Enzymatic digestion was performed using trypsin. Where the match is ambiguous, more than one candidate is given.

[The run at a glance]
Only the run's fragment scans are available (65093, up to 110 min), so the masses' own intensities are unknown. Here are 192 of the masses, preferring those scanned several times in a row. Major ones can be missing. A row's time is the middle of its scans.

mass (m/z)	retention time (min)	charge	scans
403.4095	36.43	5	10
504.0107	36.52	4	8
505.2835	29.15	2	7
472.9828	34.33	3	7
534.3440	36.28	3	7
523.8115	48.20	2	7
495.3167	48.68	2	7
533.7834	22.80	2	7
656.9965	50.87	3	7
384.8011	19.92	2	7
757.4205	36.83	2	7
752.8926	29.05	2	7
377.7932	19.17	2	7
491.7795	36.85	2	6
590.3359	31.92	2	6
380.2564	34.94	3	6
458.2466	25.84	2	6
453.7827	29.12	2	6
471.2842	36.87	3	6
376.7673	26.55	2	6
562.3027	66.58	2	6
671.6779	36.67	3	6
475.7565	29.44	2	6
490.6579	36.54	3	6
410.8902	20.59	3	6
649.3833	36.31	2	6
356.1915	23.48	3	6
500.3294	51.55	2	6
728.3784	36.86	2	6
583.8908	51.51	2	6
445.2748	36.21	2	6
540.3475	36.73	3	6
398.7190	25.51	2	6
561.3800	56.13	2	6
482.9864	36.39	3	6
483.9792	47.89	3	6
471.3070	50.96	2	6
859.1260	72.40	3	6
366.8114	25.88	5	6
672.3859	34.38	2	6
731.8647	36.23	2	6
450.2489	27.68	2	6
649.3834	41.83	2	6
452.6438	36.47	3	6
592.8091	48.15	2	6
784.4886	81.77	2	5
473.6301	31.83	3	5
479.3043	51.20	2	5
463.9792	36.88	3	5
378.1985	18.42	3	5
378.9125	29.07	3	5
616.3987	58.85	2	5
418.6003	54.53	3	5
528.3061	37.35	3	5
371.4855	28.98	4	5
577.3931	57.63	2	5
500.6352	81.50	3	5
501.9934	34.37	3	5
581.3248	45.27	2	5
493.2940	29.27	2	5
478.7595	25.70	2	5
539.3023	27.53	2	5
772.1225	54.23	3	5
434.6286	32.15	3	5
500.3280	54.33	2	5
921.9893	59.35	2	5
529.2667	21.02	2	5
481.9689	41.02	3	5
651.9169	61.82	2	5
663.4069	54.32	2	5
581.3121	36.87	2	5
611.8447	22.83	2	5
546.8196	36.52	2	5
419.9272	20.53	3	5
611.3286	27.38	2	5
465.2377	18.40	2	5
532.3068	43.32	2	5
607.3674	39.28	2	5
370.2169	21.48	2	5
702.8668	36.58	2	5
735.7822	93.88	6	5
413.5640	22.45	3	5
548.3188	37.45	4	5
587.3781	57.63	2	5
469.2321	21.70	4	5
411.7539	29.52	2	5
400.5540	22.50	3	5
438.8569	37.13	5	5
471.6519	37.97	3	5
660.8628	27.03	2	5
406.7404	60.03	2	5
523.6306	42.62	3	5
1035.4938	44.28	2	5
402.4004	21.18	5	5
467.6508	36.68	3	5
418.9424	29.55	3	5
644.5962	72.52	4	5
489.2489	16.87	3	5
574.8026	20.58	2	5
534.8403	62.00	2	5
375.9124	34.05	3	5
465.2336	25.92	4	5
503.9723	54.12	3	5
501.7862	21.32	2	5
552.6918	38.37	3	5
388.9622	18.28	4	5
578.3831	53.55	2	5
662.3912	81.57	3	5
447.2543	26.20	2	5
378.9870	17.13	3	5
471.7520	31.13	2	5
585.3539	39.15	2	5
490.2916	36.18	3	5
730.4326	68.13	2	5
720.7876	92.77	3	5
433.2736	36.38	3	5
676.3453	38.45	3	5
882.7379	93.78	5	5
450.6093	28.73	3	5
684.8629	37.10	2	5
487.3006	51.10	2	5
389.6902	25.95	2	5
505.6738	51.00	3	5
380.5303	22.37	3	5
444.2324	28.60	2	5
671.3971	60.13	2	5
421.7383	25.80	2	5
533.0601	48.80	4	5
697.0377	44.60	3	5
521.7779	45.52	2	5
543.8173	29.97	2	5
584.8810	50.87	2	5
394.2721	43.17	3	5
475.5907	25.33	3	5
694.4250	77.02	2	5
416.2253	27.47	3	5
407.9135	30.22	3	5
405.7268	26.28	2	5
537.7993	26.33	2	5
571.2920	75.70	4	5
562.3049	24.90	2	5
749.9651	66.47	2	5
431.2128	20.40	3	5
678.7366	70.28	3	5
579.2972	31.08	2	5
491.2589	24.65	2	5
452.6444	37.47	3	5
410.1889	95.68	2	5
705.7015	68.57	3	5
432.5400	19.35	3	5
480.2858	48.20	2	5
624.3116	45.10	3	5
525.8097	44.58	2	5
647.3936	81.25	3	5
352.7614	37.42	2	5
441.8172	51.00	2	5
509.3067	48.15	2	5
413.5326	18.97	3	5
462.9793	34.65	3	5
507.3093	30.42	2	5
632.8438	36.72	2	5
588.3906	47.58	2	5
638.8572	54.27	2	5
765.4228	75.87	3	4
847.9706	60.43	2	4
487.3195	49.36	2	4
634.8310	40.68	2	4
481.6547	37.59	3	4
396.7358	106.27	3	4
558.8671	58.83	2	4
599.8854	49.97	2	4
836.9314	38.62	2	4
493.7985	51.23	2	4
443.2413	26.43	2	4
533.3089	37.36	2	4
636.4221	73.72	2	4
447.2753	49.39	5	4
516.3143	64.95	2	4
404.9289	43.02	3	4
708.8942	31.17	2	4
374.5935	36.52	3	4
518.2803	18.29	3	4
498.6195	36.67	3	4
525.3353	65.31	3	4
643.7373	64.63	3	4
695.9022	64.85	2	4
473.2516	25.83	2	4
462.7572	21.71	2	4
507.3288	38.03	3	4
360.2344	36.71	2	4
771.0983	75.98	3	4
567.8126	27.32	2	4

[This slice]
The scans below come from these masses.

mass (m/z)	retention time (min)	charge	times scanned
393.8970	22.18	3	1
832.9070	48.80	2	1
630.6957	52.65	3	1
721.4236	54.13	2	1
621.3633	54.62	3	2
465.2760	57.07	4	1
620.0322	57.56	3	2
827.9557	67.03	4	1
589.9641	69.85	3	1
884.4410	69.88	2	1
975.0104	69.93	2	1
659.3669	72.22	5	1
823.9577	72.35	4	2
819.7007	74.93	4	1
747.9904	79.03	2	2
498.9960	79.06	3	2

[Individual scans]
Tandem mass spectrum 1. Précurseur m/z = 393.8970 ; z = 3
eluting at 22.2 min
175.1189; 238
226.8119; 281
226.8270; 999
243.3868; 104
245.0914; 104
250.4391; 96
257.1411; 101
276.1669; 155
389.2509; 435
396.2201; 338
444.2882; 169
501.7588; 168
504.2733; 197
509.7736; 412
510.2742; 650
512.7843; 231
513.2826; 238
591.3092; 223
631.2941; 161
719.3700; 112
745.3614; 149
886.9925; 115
Peak annotations:
m/z 175.1189: y1 +R
m/z 276.1669: y2 +T
m/z 389.2509: y3 +I
m/z 504.2733: y4 +D
m/z 591.3092: y5 +S
m/z 719.3700: y6 +Q
m/z 396.2201: b4++
Assignment: [TMTpro]-RQSDITR - 0.99

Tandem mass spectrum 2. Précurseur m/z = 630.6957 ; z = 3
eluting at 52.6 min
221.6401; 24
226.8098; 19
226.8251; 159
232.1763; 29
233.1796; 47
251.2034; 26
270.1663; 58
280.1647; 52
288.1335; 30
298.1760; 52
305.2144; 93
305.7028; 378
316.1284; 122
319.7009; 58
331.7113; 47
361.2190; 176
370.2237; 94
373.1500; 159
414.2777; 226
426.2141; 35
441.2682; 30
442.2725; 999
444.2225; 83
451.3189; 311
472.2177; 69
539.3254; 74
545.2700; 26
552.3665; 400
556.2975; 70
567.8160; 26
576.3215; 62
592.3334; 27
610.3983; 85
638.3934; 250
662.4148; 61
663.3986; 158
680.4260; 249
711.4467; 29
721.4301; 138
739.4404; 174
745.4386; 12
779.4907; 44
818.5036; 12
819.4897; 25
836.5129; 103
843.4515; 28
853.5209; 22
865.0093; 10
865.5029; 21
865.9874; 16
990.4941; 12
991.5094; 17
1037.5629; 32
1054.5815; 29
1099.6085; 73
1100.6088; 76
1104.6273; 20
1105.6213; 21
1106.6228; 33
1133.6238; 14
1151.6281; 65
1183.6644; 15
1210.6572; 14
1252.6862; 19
Peak annotations:
m/z 451.3189: y1 +K[TMTpro]
m/z 552.3665: y2 +T
m/z 680.4260: y3 +Q
m/z 779.4907: y4 +V
m/z 836.5129: y5 +G
m/z 1151.6281: y7 +PW[Dioxidation]
m/z 576.3215: y7++
m/z 1252.6862: y8 +T
m/z 442.2725: b1 +[TMTpro]-H
m/z 221.6401: b1++
m/z 539.3254: b2 +P
m/z 270.1663: b2++
m/z 638.3934: b3 +V
m/z 319.7009: b3++
m/z 739.4404: b4 +T
m/z 370.2237: b4++
m/z 556.2975: b7++ +PW[Dioxidation]G
m/z 1210.6572: b8 +V
m/z 662.4148: y3-H2O
m/z 663.3986: y3-NH3
m/z 331.7113: y3-H2O++
m/z 818.5036: y5-H2O
m/z 819.4897: y5-NH3
m/z 1037.5629: y6-NH3
m/z 1133.6238: y7-H2O
m/z 721.4301: b4-H2O
m/z 361.2190: b4-H2O++
m/z 414.2777: a1
m/z 610.3983: a3
m/z 711.4467: a4
m/z 280.1647: int. PVT-H2O
m/z 288.1335: int. PW[Dioxidation]-CO
m/z 298.1760: int. PVT
m/z 316.1284: int. PW[Dioxidation]
m/z 373.1500: int. PW[Dioxidation]G
m/z 472.2177: int. PW[Dioxidation]GV
m/z 305.2144: intact tag
Assignment: [TMTpro]-HPVTPW[Dioxidation]GVQTK[TMTpro] - 0.90

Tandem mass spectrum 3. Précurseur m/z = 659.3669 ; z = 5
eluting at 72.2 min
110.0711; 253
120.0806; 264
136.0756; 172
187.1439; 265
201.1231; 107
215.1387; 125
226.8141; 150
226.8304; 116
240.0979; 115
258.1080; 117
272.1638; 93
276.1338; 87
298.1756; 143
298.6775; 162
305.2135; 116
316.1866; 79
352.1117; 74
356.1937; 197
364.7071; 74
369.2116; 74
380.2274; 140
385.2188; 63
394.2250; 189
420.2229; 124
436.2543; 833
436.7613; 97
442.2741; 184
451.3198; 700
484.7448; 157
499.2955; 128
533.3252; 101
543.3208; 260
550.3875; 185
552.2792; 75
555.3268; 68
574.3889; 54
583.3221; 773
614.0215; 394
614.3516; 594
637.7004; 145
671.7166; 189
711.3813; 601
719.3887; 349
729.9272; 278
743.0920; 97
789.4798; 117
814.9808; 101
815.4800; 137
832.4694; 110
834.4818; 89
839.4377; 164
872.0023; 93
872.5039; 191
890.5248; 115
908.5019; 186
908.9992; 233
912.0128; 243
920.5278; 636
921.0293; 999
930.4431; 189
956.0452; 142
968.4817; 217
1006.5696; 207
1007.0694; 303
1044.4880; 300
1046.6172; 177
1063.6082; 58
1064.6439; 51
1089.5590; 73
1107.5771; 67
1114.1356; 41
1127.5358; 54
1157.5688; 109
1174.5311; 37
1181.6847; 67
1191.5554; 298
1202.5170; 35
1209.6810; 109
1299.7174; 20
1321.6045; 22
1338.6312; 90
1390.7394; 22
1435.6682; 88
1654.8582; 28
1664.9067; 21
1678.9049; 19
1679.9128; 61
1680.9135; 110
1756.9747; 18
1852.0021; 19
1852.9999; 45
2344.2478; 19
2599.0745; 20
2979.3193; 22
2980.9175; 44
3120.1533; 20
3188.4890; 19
Peak annotations:
m/z 451.3198: y1 +K[TMTpro]
m/z 550.3875: y2 +V
m/z 1064.6439: y7
m/z 729.9272: y10++ +HTR
m/z 814.9808: y12++ +GL
m/z 872.0023: y13++ +N
m/z 920.5278: y14++ +P
m/z 614.0215: y14+++
m/z 956.0452: y15++ +A
m/z 637.7004: y15+++
m/z 1006.5696: y16++ +T
m/z 436.2543: b1 +[TMTpro]-M
m/z 583.3221: b2 +F
m/z 711.3813: b3 +Q
m/z 839.4377: b4 +Q
m/z 968.4817: b5 +E
m/z 912.0128: y14-NH3++
m/z 555.3268: a2
m/z 298.1756: int. TIT-H2O
m/z 316.1866: int. TIT
m/z 110.0711: immonium H
m/z 120.0806: immonium F
m/z 305.2135: intact tag
m/z 614.3516: y14+++ isotope
m/z 815.4800: y12++ isotope
m/z 872.5039: y13++ isotope
m/z 921.0293: y14++ isotope
m/z 1007.0694: y16++ isotope
Assignment: [TMTpro]-MFQQEVTITAPNGLHTRPAAQFVK[TMTpro] - 0.99

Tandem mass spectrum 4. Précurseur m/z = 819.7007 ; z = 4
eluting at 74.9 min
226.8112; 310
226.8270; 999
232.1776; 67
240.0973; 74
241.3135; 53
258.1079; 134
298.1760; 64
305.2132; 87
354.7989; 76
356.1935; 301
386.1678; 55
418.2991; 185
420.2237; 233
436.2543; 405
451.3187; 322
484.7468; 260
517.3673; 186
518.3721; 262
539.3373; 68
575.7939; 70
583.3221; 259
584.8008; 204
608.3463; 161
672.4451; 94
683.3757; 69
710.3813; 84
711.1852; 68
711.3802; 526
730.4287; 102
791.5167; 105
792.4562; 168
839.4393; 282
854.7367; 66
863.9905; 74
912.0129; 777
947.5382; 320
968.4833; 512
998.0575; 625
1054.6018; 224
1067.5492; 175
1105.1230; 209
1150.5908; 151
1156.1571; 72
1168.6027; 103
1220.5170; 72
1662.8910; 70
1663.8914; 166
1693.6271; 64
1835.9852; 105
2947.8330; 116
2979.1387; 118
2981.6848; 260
Peak annotations:
m/z 451.3187: y1 +K[TMTpro]
m/z 912.0129: y14++
m/z 608.3463: y14+++
m/z 947.5382: y15++ +A
m/z 998.0575: y16++ +T
m/z 1054.6018: y17++ +I
m/z 1105.1230: y18++ +T
m/z 436.2543: b1 +[TMTpro]-M
m/z 583.3221: b2 +F
m/z 711.3802: b3 +Q
m/z 839.4393: b4 +Q
m/z 968.4833: b5 +E
m/z 1067.5492: b6 +V
m/z 1168.6027: b7 +T
m/z 1150.5908: b7-H2O
m/z 240.0973: int. QE-H2O
m/z 258.1079: int. QE
m/z 386.1678: int. QQE
m/z 305.2132: intact tag
Assignment: [TMTpro]-MFQQEVTITAPN[Ammonia-loss]GLHTRPAAQFVK[TMTpro] - 0.20; else [TMTpro]-MFQQEVTITAPNGLHTRPAAQ[Ammonia-loss]FVK[TMTpro] - 0.10
Too few site-determining ions to place the modification firmly.

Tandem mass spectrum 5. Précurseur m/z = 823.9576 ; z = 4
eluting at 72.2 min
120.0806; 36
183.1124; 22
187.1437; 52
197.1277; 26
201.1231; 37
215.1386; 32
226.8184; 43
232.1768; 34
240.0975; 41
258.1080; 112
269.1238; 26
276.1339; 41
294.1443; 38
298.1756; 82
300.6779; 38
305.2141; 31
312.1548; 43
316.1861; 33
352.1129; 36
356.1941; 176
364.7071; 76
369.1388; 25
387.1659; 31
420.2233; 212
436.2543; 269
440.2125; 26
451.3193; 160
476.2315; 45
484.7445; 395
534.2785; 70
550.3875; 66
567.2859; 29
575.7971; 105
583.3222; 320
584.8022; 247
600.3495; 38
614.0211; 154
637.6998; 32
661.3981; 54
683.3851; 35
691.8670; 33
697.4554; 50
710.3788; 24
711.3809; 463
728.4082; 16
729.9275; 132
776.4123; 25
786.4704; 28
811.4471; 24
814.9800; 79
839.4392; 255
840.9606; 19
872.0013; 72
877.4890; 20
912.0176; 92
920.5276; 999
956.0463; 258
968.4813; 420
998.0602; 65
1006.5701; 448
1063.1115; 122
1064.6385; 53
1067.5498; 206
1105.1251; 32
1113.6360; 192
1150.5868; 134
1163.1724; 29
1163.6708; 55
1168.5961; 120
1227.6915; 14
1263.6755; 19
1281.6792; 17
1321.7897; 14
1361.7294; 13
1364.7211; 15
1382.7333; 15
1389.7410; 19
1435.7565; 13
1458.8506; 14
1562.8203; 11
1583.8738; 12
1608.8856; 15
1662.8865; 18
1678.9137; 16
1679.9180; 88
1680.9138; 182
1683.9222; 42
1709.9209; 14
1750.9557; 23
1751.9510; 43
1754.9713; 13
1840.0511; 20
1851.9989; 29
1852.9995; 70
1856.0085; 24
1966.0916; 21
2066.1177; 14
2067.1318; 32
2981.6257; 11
Same neutral mass as scan 3, at another charge and at about the same time. The peaks in common include scan 3's y10++, y12++, y13++, y14++, y14+++, y15++, y15+++ and y16++.
Peak annotations:
m/z 451.3193: y1 +K[TMTpro]
m/z 550.3875: y2 +V
m/z 697.4554: y3 +F
m/z 1064.6385: y7
m/z 1321.7897: y9 +TR
m/z 661.3981: y9++
m/z 1458.8506: y10 +H
m/z 729.9275: y10++
m/z 786.4704: y11++ +L
m/z 814.9800: y12++ +G
m/z 872.0013: y13++ +N
m/z 1840.0511: y14 +P
m/z 920.5276: y14++
m/z 614.0211: y14+++
m/z 956.0463: y15++ +A
m/z 637.6998: y15+++
m/z 1006.5701: y16++ +T
m/z 1063.1115: y17++ +I
m/z 1113.6360: y18++ +T
m/z 1163.1724: y19++ +V
m/z 1227.6915: y20++ +E
m/z 436.2543: b1 +[TMTpro]-M
m/z 583.3222: b2 +F
m/z 711.3809: b3 +Q
m/z 839.4392: b4 +Q
m/z 968.4813: b5 +E
m/z 1067.5498: b6 +V
m/z 1168.5961: b7 +T
m/z 1281.6792: b8 +I
m/z 1382.7333: b9 +T
m/z 912.0176: y14-NH3++
m/z 998.0602: y16-NH3++
m/z 1105.1251: y18-NH3++
m/z 1150.5868: b7-H2O
m/z 1263.6755: b8-H2O
m/z 1364.7211: b9-H2O
m/z 1435.7565: b10-H2O
m/z 683.3851: a3
m/z 811.4471: a4
m/z 183.1124: int. VT-H2O
m/z 187.1437: int. TI-CO
m/z 197.1277: int. TI-H2O
m/z 201.1231: int. VT
m/z 215.1386: int. TI
m/z 240.0975: int. QE-H2O
m/z 258.1080: int. QE
m/z 269.1238: int. PNG
m/z 276.1339: int. FQ
m/z 298.1756: int. TIT-H2O
m/z 316.1861: int. TIT
m/z 120.0806: immonium F
m/z 305.2141: intact tag
m/z 1163.6708: y19++ isotope
Assignment: [TMTpro]-MFQQEVTITAPNGLHTRPAAQFVK[TMTpro] - 0.99

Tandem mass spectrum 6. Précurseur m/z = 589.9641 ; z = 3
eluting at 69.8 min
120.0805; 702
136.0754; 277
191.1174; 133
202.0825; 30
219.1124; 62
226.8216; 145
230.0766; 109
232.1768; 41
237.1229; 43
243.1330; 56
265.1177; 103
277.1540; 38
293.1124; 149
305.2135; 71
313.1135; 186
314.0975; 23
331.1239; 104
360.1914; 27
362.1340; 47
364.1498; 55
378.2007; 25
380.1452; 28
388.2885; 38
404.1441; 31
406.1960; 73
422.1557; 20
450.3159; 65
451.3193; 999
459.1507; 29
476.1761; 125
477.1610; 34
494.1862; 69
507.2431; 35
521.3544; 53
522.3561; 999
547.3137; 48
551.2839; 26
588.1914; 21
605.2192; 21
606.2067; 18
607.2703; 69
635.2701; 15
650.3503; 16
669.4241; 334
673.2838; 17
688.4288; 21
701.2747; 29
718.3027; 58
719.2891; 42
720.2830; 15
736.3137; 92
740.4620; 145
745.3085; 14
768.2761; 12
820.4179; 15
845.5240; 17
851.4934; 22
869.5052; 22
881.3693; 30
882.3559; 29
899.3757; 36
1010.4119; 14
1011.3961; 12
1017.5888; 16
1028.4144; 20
Peak annotations:
m/z 451.3193: y1 +K[TMTpro]
m/z 522.3561: y2 +A
m/z 669.4241: y3 +F
m/z 740.4620: y4 +A
m/z 869.5052: y5 +E
m/z 230.0766: b2 +ND
m/z 331.1239: b3 +T
m/z 494.1862: b4 +Y
m/z 607.2703: b5 +L
m/z 736.3137: b6 +E
m/z 899.3757: b7 +Y
m/z 1028.4144: b8 +E
m/z 851.4934: y5-H2O
m/z 313.1135: b3-H2O
m/z 314.0975: b3-NH3
m/z 476.1761: b4-H2O
m/z 477.1610: b4-NH3
m/z 718.3027: b6-H2O
m/z 719.2891: b6-NH3
m/z 881.3693: b7-H2O
m/z 882.3559: b7-NH3
m/z 1010.4119: b8-H2O
m/z 1011.3961: b8-NH3
m/z 202.0825: a2
m/z 191.1174: int. AF-CO
m/z 219.1124: int. AF
m/z 237.1229: int. TY-CO
m/z 243.1330: int. LE
m/z 265.1177: int. TY
m/z 277.1540: int. YL
m/z 293.1124: int. EY
m/z 360.1914: int. TYL-H2O
m/z 362.1340: int. DTY-H2O
m/z 364.1498: int. YEA
m/z 378.2007: int. TYL
m/z 380.1452: int. DTY
m/z 404.1441: int. EYE-H2O
m/z 406.1960: int. YLE
m/z 422.1557: int. EYE
m/z 507.2431: int. TYLE
m/z 120.0805: immonium F
m/z 136.0754: immonium Y
m/z 305.2135: intact tag
Assignment: NDTYLEYEAFAK[TMTpro] - 0.99

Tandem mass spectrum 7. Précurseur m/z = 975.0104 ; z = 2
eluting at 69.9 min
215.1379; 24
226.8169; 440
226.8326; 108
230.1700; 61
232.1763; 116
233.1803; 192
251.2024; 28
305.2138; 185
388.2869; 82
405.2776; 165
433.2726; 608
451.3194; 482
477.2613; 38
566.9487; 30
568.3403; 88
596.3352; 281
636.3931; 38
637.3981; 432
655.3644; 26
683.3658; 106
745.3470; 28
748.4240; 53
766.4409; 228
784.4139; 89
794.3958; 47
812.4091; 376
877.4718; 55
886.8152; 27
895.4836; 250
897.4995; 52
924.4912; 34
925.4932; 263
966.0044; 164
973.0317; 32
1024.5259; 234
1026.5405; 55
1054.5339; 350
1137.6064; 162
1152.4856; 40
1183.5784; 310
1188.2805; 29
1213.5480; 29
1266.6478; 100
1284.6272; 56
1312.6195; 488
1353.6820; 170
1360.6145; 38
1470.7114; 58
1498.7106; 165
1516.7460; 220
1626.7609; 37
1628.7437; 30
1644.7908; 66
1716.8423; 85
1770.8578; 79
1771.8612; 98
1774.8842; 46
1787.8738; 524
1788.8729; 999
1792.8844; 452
Peak annotations:
m/z 451.3194: y1 +K[TMTpro]
m/z 637.3981: y2 +W
m/z 766.4409: y3 +E
m/z 895.4836: y4 +E
m/z 1024.5259: y5 +E
m/z 1137.6064: y6 +L
m/z 1266.6478: y7 +E
m/z 1353.6820: y8 +S
m/z 1516.7460: y9 +Y
m/z 433.2726: b1 +[TMTpro]-Q
m/z 596.3352: b2 +Y
m/z 683.3658: b3 +S
m/z 812.4091: b4 +E
m/z 925.4932: b5 +L
m/z 1054.5339: b6 +E
m/z 1183.5784: b7 +E
m/z 1312.6195: b8 +E
m/z 1498.7106: b9 +W
m/z 748.4240: y3-H2O
m/z 877.4718: y4-H2O
m/z 794.3958: b4-H2O
m/z 405.2776: a1
m/z 568.3403: a2
m/z 784.4139: a4
m/z 897.4995: a5
m/z 1026.5405: a6
m/z 1284.6272: a8
m/z 1470.7114: a9
m/z 966.0044: precursor-H2O++
m/z 305.2138: intact tag
Assignment: [TMTpro]-QYSELEEEWK[TMTpro] - 0.99

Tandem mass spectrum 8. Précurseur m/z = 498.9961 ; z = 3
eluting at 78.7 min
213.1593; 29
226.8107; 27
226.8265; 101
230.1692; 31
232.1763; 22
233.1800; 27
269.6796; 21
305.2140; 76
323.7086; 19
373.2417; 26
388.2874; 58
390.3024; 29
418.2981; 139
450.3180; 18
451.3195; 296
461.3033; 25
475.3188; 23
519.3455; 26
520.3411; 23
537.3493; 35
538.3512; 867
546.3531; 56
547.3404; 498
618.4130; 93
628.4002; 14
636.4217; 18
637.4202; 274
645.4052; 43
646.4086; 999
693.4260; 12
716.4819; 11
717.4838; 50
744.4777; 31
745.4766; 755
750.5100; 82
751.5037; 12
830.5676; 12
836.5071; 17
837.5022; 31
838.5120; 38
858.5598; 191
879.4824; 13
Peak annotations:
m/z 451.3195: y1 +K[TMTpro]
m/z 538.3512: y2 +S
m/z 269.6796: y2++
m/z 637.4202: y3 +V
m/z 750.5100: y4 +L
m/z 418.2981: b1 +[TMTpro]-I
m/z 547.3404: b2 +E
m/z 646.4086: b3 +V
m/z 745.4766: b4 +V
m/z 858.5598: b5 +L
m/z 520.3411: y2-H2O
m/z 628.4002: b3-H2O
m/z 390.3024: a1
m/z 519.3455: a2
m/z 618.4130: a3
m/z 717.4838: a4
m/z 830.5676: a5
m/z 213.1593: int. VL
m/z 305.2140: intact tag
Assignment: [TMTpro]-IEVVLVSK[TMTpro] - 0.99

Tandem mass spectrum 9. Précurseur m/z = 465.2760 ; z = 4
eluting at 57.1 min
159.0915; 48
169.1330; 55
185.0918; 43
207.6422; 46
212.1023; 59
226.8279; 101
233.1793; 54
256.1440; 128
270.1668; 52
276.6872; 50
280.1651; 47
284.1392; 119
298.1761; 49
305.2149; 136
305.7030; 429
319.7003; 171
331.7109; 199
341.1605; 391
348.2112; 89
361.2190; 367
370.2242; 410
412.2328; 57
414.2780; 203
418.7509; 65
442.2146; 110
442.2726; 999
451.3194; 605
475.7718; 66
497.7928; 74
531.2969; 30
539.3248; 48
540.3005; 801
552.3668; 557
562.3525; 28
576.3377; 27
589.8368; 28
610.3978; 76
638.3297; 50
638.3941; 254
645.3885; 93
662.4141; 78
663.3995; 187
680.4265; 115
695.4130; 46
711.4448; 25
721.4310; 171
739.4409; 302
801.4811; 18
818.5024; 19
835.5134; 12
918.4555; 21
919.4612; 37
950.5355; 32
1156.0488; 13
Relative to scan 2, the neutral mass is about 31.99 Da lighter. Recurring here: that scan's b2++, b3, b3++, b4, b4++, y1, y2 and y3. Shifted by that mass, divided by the ion's charge: scan 2's b7++ to 540.3005.
Peak annotations:
m/z 451.3194: y1 +K[TMTpro]
m/z 552.3668: y2 +T
m/z 276.6872: y2++
m/z 680.4265: y3 +Q
m/z 442.2726: b1 +[TMTpro]-H
m/z 539.3248: b2 +P
m/z 270.1668: b2++
m/z 638.3941: b3 +V
m/z 319.7003: b3++
m/z 739.4409: b4 +T
m/z 370.2242: b4++
m/z 418.7509: b5++ +P
m/z 540.3005: b7++ +WG
m/z 589.8368: b8++ +V
m/z 662.4141: y3-H2O
m/z 663.3995: y3-NH3
m/z 331.7109: y3-H2O++
m/z 818.5024: y5-H2O
m/z 721.4310: b4-H2O
m/z 361.2190: b4-H2O++
m/z 531.2969: b7-H2O++
m/z 414.2780: a1
m/z 610.3978: a3
m/z 711.4448: a4
m/z 256.1440: int. PW-CO
m/z 280.1651: int. PVT-H2O
m/z 284.1392: int. PW
m/z 298.1761: int. PVT
m/z 341.1605: int. PWG
m/z 638.3297: int. PVTPWG
m/z 159.0915: immonium W
m/z 305.2149: intact tag
Assignment: [TMTpro]-HPVTPWGVQTK[TMTpro] - 0.99

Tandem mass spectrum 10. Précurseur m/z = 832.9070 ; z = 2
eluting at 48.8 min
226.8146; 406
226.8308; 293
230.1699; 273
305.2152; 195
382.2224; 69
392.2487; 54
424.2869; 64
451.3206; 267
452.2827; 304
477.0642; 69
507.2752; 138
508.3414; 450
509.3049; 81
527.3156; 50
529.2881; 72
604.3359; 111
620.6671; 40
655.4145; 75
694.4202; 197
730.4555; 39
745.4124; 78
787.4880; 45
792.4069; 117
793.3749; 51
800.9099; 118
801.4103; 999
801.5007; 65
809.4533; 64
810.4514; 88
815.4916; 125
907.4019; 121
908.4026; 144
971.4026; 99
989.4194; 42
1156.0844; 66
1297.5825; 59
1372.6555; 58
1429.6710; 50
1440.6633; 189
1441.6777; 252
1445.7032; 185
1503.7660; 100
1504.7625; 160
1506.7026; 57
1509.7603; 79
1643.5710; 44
Peak annotations:
m/z 451.3206: y1 +K[TMTpro]
m/z 508.3414: y2 +G
m/z 694.4202: y3 +W
m/z 809.4533: y4 +D
m/z 392.2487: b1 +[TMTpro]-S
m/z 507.2752: b2 +D
m/z 971.4026: b6
m/z 792.4069: y4-NH3
m/z 907.4019: b6-CH4SO
m/z 800.9099: precursor-CH4SO++
m/z 305.2152: intact tag
Assignment: [TMTpro]-SDSM[Oxidation]DDWGK[TMTpro] - 0.99

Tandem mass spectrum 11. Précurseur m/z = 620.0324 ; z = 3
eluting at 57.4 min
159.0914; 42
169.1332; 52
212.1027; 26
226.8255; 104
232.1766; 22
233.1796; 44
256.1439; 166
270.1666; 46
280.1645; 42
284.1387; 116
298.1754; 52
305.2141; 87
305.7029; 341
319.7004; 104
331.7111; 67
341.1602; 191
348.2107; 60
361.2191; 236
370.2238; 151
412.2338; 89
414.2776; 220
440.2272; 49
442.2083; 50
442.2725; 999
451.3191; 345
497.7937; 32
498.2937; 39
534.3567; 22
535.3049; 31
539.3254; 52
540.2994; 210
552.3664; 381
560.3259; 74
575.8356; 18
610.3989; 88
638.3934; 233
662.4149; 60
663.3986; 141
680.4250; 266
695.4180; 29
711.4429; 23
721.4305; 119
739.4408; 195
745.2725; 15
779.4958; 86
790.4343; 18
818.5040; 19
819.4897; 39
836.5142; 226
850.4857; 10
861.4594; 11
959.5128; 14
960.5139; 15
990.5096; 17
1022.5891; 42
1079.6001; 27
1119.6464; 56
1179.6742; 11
The same neutral mass as scan 9, at another charge and at about the same time. Recurring here: scan 9's b3, b3++, b4, b4++, b7++, y1, y2 and y3.
Peak annotations:
m/z 451.3191: y1 +K[TMTpro]
m/z 552.3664: y2 +T
m/z 680.4250: y3 +Q
m/z 779.4958: y4 +V
m/z 836.5142: y5 +G
m/z 1119.6464: y7 +PW
m/z 560.3259: y7++
m/z 442.2725: b1 +[TMTpro]-H
m/z 539.3254: b2 +P
m/z 270.1666: b2++
m/z 638.3934: b3 +V
m/z 319.7004: b3++
m/z 739.4408: b4 +T
m/z 370.2238: b4++
m/z 1079.6001: b7 +PWG
m/z 540.2994: b7++
m/z 534.3567: y2-H2O
m/z 662.4149: y3-H2O
m/z 663.3986: y3-NH3
m/z 331.7111: y3-H2O++
m/z 818.5040: y5-H2O
m/z 819.4897: y5-NH3
m/z 721.4305: b4-H2O
m/z 361.2191: b4-H2O++
m/z 414.2776: a1
m/z 610.3989: a3
m/z 711.4429: a4
m/z 256.1439: int. PW-CO
m/z 280.1645: int. PVT-H2O
m/z 284.1387: int. PW
m/z 298.1754: int. PVT
m/z 341.1602: int. PWG
m/z 440.2272: int. PWGV
m/z 442.2083: int. TPWG
m/z 159.0914: immonium W
m/z 305.2141: intact tag
Assignment: [TMTpro]-HPVTPWGVQTK[TMTpro] - 0.99

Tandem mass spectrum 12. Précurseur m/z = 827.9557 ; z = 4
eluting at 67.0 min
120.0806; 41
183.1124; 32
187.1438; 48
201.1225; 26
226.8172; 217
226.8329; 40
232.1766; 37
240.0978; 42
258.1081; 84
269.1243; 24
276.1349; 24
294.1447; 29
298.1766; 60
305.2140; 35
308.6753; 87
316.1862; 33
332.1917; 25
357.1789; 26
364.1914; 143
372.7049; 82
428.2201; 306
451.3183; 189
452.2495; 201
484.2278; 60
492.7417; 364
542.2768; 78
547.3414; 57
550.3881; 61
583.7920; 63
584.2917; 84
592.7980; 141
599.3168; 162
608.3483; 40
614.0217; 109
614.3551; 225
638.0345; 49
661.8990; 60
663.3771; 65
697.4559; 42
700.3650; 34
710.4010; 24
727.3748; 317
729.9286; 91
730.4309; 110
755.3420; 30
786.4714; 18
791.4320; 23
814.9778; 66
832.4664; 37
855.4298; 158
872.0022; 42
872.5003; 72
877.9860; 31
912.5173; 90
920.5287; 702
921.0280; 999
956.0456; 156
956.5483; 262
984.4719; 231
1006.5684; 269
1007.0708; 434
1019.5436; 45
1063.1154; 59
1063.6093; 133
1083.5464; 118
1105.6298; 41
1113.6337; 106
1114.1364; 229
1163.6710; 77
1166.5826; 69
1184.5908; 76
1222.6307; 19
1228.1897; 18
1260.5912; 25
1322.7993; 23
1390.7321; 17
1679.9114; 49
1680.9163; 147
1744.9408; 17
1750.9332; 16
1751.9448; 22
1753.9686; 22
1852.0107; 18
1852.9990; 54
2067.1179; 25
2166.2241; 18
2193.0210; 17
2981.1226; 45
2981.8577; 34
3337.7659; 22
Against scan 5, the neutral mass is about 15.99 Da heavier. The peaks in common include scan 5's y12++, y13++, y14++, y14+++, y15++, y16++, y17++ and y18++. Moved by the same mass: that scan's b1 to 452.2495, b2 to 599.3168, b3 to 727.3748, b4 to 855.4298, b5 to 984.4719.
Peak annotations:
m/z 451.3183: y1 +K[TMTpro]
m/z 550.3881: y2 +V
m/z 697.4559: y3 +F
m/z 729.9286: y10++
m/z 786.4714: y11++ +L
m/z 814.9778: y12++ +G
m/z 872.0022: y13++ +N
m/z 920.5287: y14++ +P
m/z 614.0217: y14+++
m/z 956.0456: y15++ +A
m/z 1006.5684: y16++ +T
m/z 1063.1154: y17++ +I
m/z 1113.6337: y18++ +T
m/z 452.2495: b1 +[TMTpro]-M[Oxidation]
m/z 599.3168: b2 +F
m/z 727.3748: b3 +Q
m/z 855.4298: b4 +Q
m/z 984.4719: b5 +E
m/z 1083.5464: b6 +V
m/z 1184.5908: b7 +T
m/z 663.3771: b3-CH4SO
m/z 791.4320: b4-CH4SO
m/z 1019.5436: b6-CH4SO
m/z 1166.5826: b7-H2O
m/z 269.1243: int. PNG
m/z 298.1766: int. TIT-H2O
m/z 316.1862: int. TIT
m/z 357.1789: int. QEV
m/z 120.0806: immonium F
m/z 305.2140: intact tag
m/z 614.3551: y14+++ isotope
m/z 730.4309: y10++ isotope
m/z 872.5003: y13++ isotope
m/z 921.0280: y14++ isotope
m/z 956.5483: y15++ isotope
m/z 1007.0708: y16++ isotope
m/z 1063.6093: y17++ isotope
m/z 1114.1364: y18++ isotope
Assignment: [TMTpro]-M[Oxidation]FQQEVTITAPNGLHTRPAAQFVK[TMTpro] - 0.99
Likely also present: [TMTpro]-ELVGEENFYTGIAHGEQER/3 at m/z 828.08, with b2 547.3414, y6 755.3420, b5 832.4664, b8 1222.6307, y11 1260.5912

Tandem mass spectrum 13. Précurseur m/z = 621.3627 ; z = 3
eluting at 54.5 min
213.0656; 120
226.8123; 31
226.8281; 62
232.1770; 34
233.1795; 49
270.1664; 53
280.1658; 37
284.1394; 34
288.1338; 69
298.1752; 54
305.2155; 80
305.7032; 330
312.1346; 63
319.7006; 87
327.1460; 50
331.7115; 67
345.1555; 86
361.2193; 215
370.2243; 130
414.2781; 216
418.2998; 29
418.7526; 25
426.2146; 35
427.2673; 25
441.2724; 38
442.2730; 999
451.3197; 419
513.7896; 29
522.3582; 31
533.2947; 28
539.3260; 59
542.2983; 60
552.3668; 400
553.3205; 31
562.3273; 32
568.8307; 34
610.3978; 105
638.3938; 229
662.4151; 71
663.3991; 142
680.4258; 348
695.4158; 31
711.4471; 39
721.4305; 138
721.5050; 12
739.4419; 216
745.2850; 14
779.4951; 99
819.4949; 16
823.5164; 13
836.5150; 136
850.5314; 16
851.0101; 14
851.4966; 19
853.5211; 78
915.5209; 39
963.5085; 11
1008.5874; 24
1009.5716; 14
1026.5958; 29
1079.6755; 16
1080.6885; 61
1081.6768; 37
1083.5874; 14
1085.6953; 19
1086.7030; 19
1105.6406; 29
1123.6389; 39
Compared with scan 11, this peptide measures about 3.99 Da heavier. Shared peaks include scan 11's b3++, b4, b4++, y1, y2, y3, y4 and y5. Moved by the same mass, divided by the ion's charge: that scan's b7 to 1083.5874, b7++ to 542.2983, y7 to 1123.6389, y7++ to 562.3273.
Peak annotations:
m/z 451.3197: y1 +K[TMTpro]
m/z 552.3668: y2 +T
m/z 680.4258: y3 +Q
m/z 779.4951: y4 +V
m/z 836.5150: y5 +G
m/z 1026.5958: y6 +W[Trp->Kynurenin]
m/z 1123.6389: y7 +P
m/z 562.3273: y7++
m/z 442.2730: b1 +[TMTpro]-H
m/z 539.3260: b2 +P
m/z 270.1664: b2++
m/z 638.3938: b3 +V
m/z 319.7006: b3++
m/z 739.4419: b4 +T
m/z 370.2243: b4++
m/z 418.7526: b5++ +P
m/z 513.7896: b6++ +W[Trp->Kynurenin]
m/z 1083.5874: b7 +G
m/z 542.2983: b7++
m/z 662.4151: y3-H2O
m/z 663.3991: y3-NH3
m/z 331.7115: y3-H2O++
m/z 819.4949: y5-NH3
m/z 1008.5874: y6-H2O
m/z 1009.5716: y6-NH3
m/z 1105.6406: y7-H2O
m/z 553.3205: y7-H2O++
m/z 721.4305: b4-H2O
m/z 361.2193: b4-H2O++
m/z 533.2947: b7-H2O++
m/z 414.2781: a1
m/z 610.3978: a3
m/z 711.4471: a4
m/z 280.1658: int. PVT-H2O
m/z 288.1338: int. PW[Trp->Kynurenin]
m/z 298.1752: int. PVT
m/z 345.1555: int. PW[Trp->Kynurenin]G
m/z 305.2155: intact tag
Assignment: [TMTpro]-HPVTPW[Trp->Kynurenin]GVQTK[TMTpro] - 0.90

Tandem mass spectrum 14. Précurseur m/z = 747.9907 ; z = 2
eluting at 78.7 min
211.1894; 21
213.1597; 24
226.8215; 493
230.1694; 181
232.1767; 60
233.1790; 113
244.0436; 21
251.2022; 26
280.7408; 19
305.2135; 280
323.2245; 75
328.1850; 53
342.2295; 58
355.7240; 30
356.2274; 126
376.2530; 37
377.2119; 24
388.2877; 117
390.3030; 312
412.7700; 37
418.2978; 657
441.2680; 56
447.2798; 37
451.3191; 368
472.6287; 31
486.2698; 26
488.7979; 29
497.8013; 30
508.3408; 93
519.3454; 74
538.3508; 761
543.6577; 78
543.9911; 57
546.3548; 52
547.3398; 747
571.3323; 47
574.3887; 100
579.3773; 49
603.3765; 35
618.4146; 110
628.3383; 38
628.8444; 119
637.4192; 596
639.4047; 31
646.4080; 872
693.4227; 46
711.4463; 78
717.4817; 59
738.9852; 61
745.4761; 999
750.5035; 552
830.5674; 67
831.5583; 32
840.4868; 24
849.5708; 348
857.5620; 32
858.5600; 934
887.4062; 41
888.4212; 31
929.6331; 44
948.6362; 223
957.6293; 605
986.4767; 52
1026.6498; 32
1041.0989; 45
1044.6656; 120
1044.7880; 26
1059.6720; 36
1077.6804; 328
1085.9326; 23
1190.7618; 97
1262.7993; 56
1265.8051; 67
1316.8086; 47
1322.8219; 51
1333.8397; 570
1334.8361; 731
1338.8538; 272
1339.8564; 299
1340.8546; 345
The same neutral mass as scan 8, in a different charge state and at about the same time. The peaks in common include that scan's b2, b3, b4, b5, y1, y2, y3 and y4.
Peak annotations:
m/z 451.3191: y1 +K[TMTpro]
m/z 538.3508: y2 +S
m/z 637.4192: y3 +V
m/z 750.5035: y4 +L
m/z 849.5708: y5 +V
m/z 948.6362: y6 +V
m/z 1077.6804: y7 +E
m/z 418.2978: b1 +[TMTpro]-I
m/z 547.3398: b2 +E
m/z 646.4080: b3 +V
m/z 745.4761: b4 +V
m/z 858.5600: b5 +L
m/z 957.6293: b6 +V
m/z 1044.6656: b7 +S
m/z 831.5583: y5-H2O
m/z 1059.6720: y7-H2O
m/z 1026.6498: b7-H2O
m/z 390.3030: a1
m/z 519.3454: a2
m/z 618.4146: a3
m/z 717.4817: a4
m/z 830.5674: a5
m/z 929.6331: a6
m/z 738.9852: precursor-H2O++
m/z 213.1597: int. VL
m/z 328.1850: int. EVV
m/z 441.2680: int. EVVL
m/z 305.2135: intact tag
Assignment: [TMTpro]-IEVVLVSK[TMTpro] - 0.99
Likely also present: [TMTpro]-LVGHLSTEDFFNAGK[TMTpro]/3 at m/z 748.42, with y2 508.3408, b3 574.3887, y3 579.3773, y4 693.4227, b4 711.4463, y5 840.4868

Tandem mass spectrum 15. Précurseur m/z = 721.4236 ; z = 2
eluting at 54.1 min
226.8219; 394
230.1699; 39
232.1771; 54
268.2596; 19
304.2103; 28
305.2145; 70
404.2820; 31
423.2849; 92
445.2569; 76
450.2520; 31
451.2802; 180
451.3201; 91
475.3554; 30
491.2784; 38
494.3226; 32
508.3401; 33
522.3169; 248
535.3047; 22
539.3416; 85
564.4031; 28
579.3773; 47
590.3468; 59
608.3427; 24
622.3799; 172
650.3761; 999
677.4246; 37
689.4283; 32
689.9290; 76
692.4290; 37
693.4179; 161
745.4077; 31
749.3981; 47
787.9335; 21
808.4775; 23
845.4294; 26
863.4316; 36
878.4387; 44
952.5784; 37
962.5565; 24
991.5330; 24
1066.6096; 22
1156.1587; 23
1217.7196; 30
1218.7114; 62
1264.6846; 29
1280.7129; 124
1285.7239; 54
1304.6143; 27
Peak annotations:
m/z 451.3201: y1 +K[TMTpro]
m/z 564.4031: y2 +L
m/z 808.4775: y4 +DE
m/z 535.3047: b2 +[TMTpro]-TE
m/z 749.3981: b4 +VD
m/z 878.4387: b5 +E
m/z 991.5330: b6 +L
m/z 305.2145: intact tag
Assignment: [TMTpro]-TEVDELK[TMTpro] - 0.90

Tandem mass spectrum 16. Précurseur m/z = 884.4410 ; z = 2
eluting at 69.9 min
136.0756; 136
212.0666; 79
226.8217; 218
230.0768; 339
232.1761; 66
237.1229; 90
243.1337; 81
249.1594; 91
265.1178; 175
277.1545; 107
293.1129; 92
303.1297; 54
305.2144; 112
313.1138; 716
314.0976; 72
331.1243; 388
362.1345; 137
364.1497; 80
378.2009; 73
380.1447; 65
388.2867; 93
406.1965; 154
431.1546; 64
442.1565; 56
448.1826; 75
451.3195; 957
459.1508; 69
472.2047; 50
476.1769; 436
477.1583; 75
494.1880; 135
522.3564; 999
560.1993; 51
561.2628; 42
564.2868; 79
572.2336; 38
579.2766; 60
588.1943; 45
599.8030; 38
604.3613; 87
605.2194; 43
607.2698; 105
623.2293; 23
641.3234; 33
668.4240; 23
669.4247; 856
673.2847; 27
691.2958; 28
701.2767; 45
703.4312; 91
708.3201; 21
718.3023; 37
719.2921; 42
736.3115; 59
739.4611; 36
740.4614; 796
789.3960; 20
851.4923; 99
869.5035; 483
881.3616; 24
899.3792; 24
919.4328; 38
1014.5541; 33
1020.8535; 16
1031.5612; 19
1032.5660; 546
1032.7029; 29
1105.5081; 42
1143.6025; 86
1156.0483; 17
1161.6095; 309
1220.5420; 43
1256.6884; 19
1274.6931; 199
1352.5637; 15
Same neutral mass as scan 6, at another charge and at about the same time. Shared peaks include scan 6's b5, b6, b7, y1, y2, y3, y4 and y5.
Peak annotations:
m/z 451.3195: y1 +K[TMTpro]
m/z 522.3564: y2 +A
m/z 669.4247: y3 +F
m/z 740.4614: y4 +A
m/z 869.5035: y5 +E
m/z 1032.5660: y6 +Y
m/z 1161.6095: y7 +E
m/z 1274.6931: y8 +L
m/z 230.0768: b2 +ND
m/z 331.1243: b3 +T
m/z 494.1880: b4 +Y
m/z 607.2698: b5 +L
m/z 736.3115: b6 +E
m/z 899.3792: b7 +Y
m/z 851.4923: y5-H2O
m/z 1014.5541: y6-H2O
m/z 1143.6025: y7-H2O
m/z 1256.6884: y8-H2O
m/z 212.0666: b2-H2O
m/z 313.1138: b3-H2O
m/z 314.0976: b3-NH3
m/z 476.1769: b4-H2O
m/z 477.1583: b4-NH3
m/z 718.3023: b6-H2O
m/z 719.2921: b6-NH3
m/z 881.3616: b7-H2O
m/z 303.1297: a3
m/z 579.2766: a5
m/z 708.3201: a6
m/z 237.1229: int. TY-CO
m/z 243.1337: int. LE
m/z 249.1594: int. YL-CO
m/z 265.1178: int. TY
m/z 277.1545: int. YL
m/z 293.1129: int. EY
m/z 362.1345: int. DTY-H2O
m/z 364.1497: int. YEA
m/z 378.2009: int. TYL
m/z 380.1447: int. DTY
m/z 406.1965: int. YLE
m/z 136.0756: immonium Y
m/z 305.2144: intact tag
Assignment: NDTYLEYEAFAK[TMTpro] - 0.99

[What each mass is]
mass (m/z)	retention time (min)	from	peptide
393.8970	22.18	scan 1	[TMTpro]-RQSDITR
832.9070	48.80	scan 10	[TMTpro]-SDSM[Oxidation]DDWGK[TMTpro]
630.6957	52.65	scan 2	[TMTpro]-HPVTPW[Dioxidation]GVQTK[TMTpro]
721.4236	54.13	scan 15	[TMTpro]-TEVDELK[TMTpro]
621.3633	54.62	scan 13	[TMTpro]-HPVTPW[Trp->Kynurenin]GVQTK[TMTpro]
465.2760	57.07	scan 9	[TMTpro]-HPVTPWGVQTK[TMTpro]
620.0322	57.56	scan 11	[TMTpro]-HPVTPWGVQTK[TMTpro]
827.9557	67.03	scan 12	[TMTpro]-M[Oxidation]FQQEVTITAPNGLHTRPAAQFVK[TMTpro]
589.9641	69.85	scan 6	NDTYLEYEAFAK[TMTpro]
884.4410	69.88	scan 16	NDTYLEYEAFAK[TMTpro]
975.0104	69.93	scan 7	[TMTpro]-QYSELEEEWK[TMTpro]
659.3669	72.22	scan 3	[TMTpro]-MFQQEVTITAPNGLHTRPAAQFVK[TMTpro]
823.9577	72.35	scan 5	[TMTpro]-MFQQEVTITAPNGLHTRPAAQFVK[TMTpro]
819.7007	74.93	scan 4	[TMTpro]-MFQQEVTITAPN[Ammonia-loss]GLHTRPAAQFVK[TMTpro] (only a guess)
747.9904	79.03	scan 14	[TMTpro]-IEVVLVSK[TMTpro]
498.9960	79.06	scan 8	[TMTpro]-IEVVLVSK[TMTpro]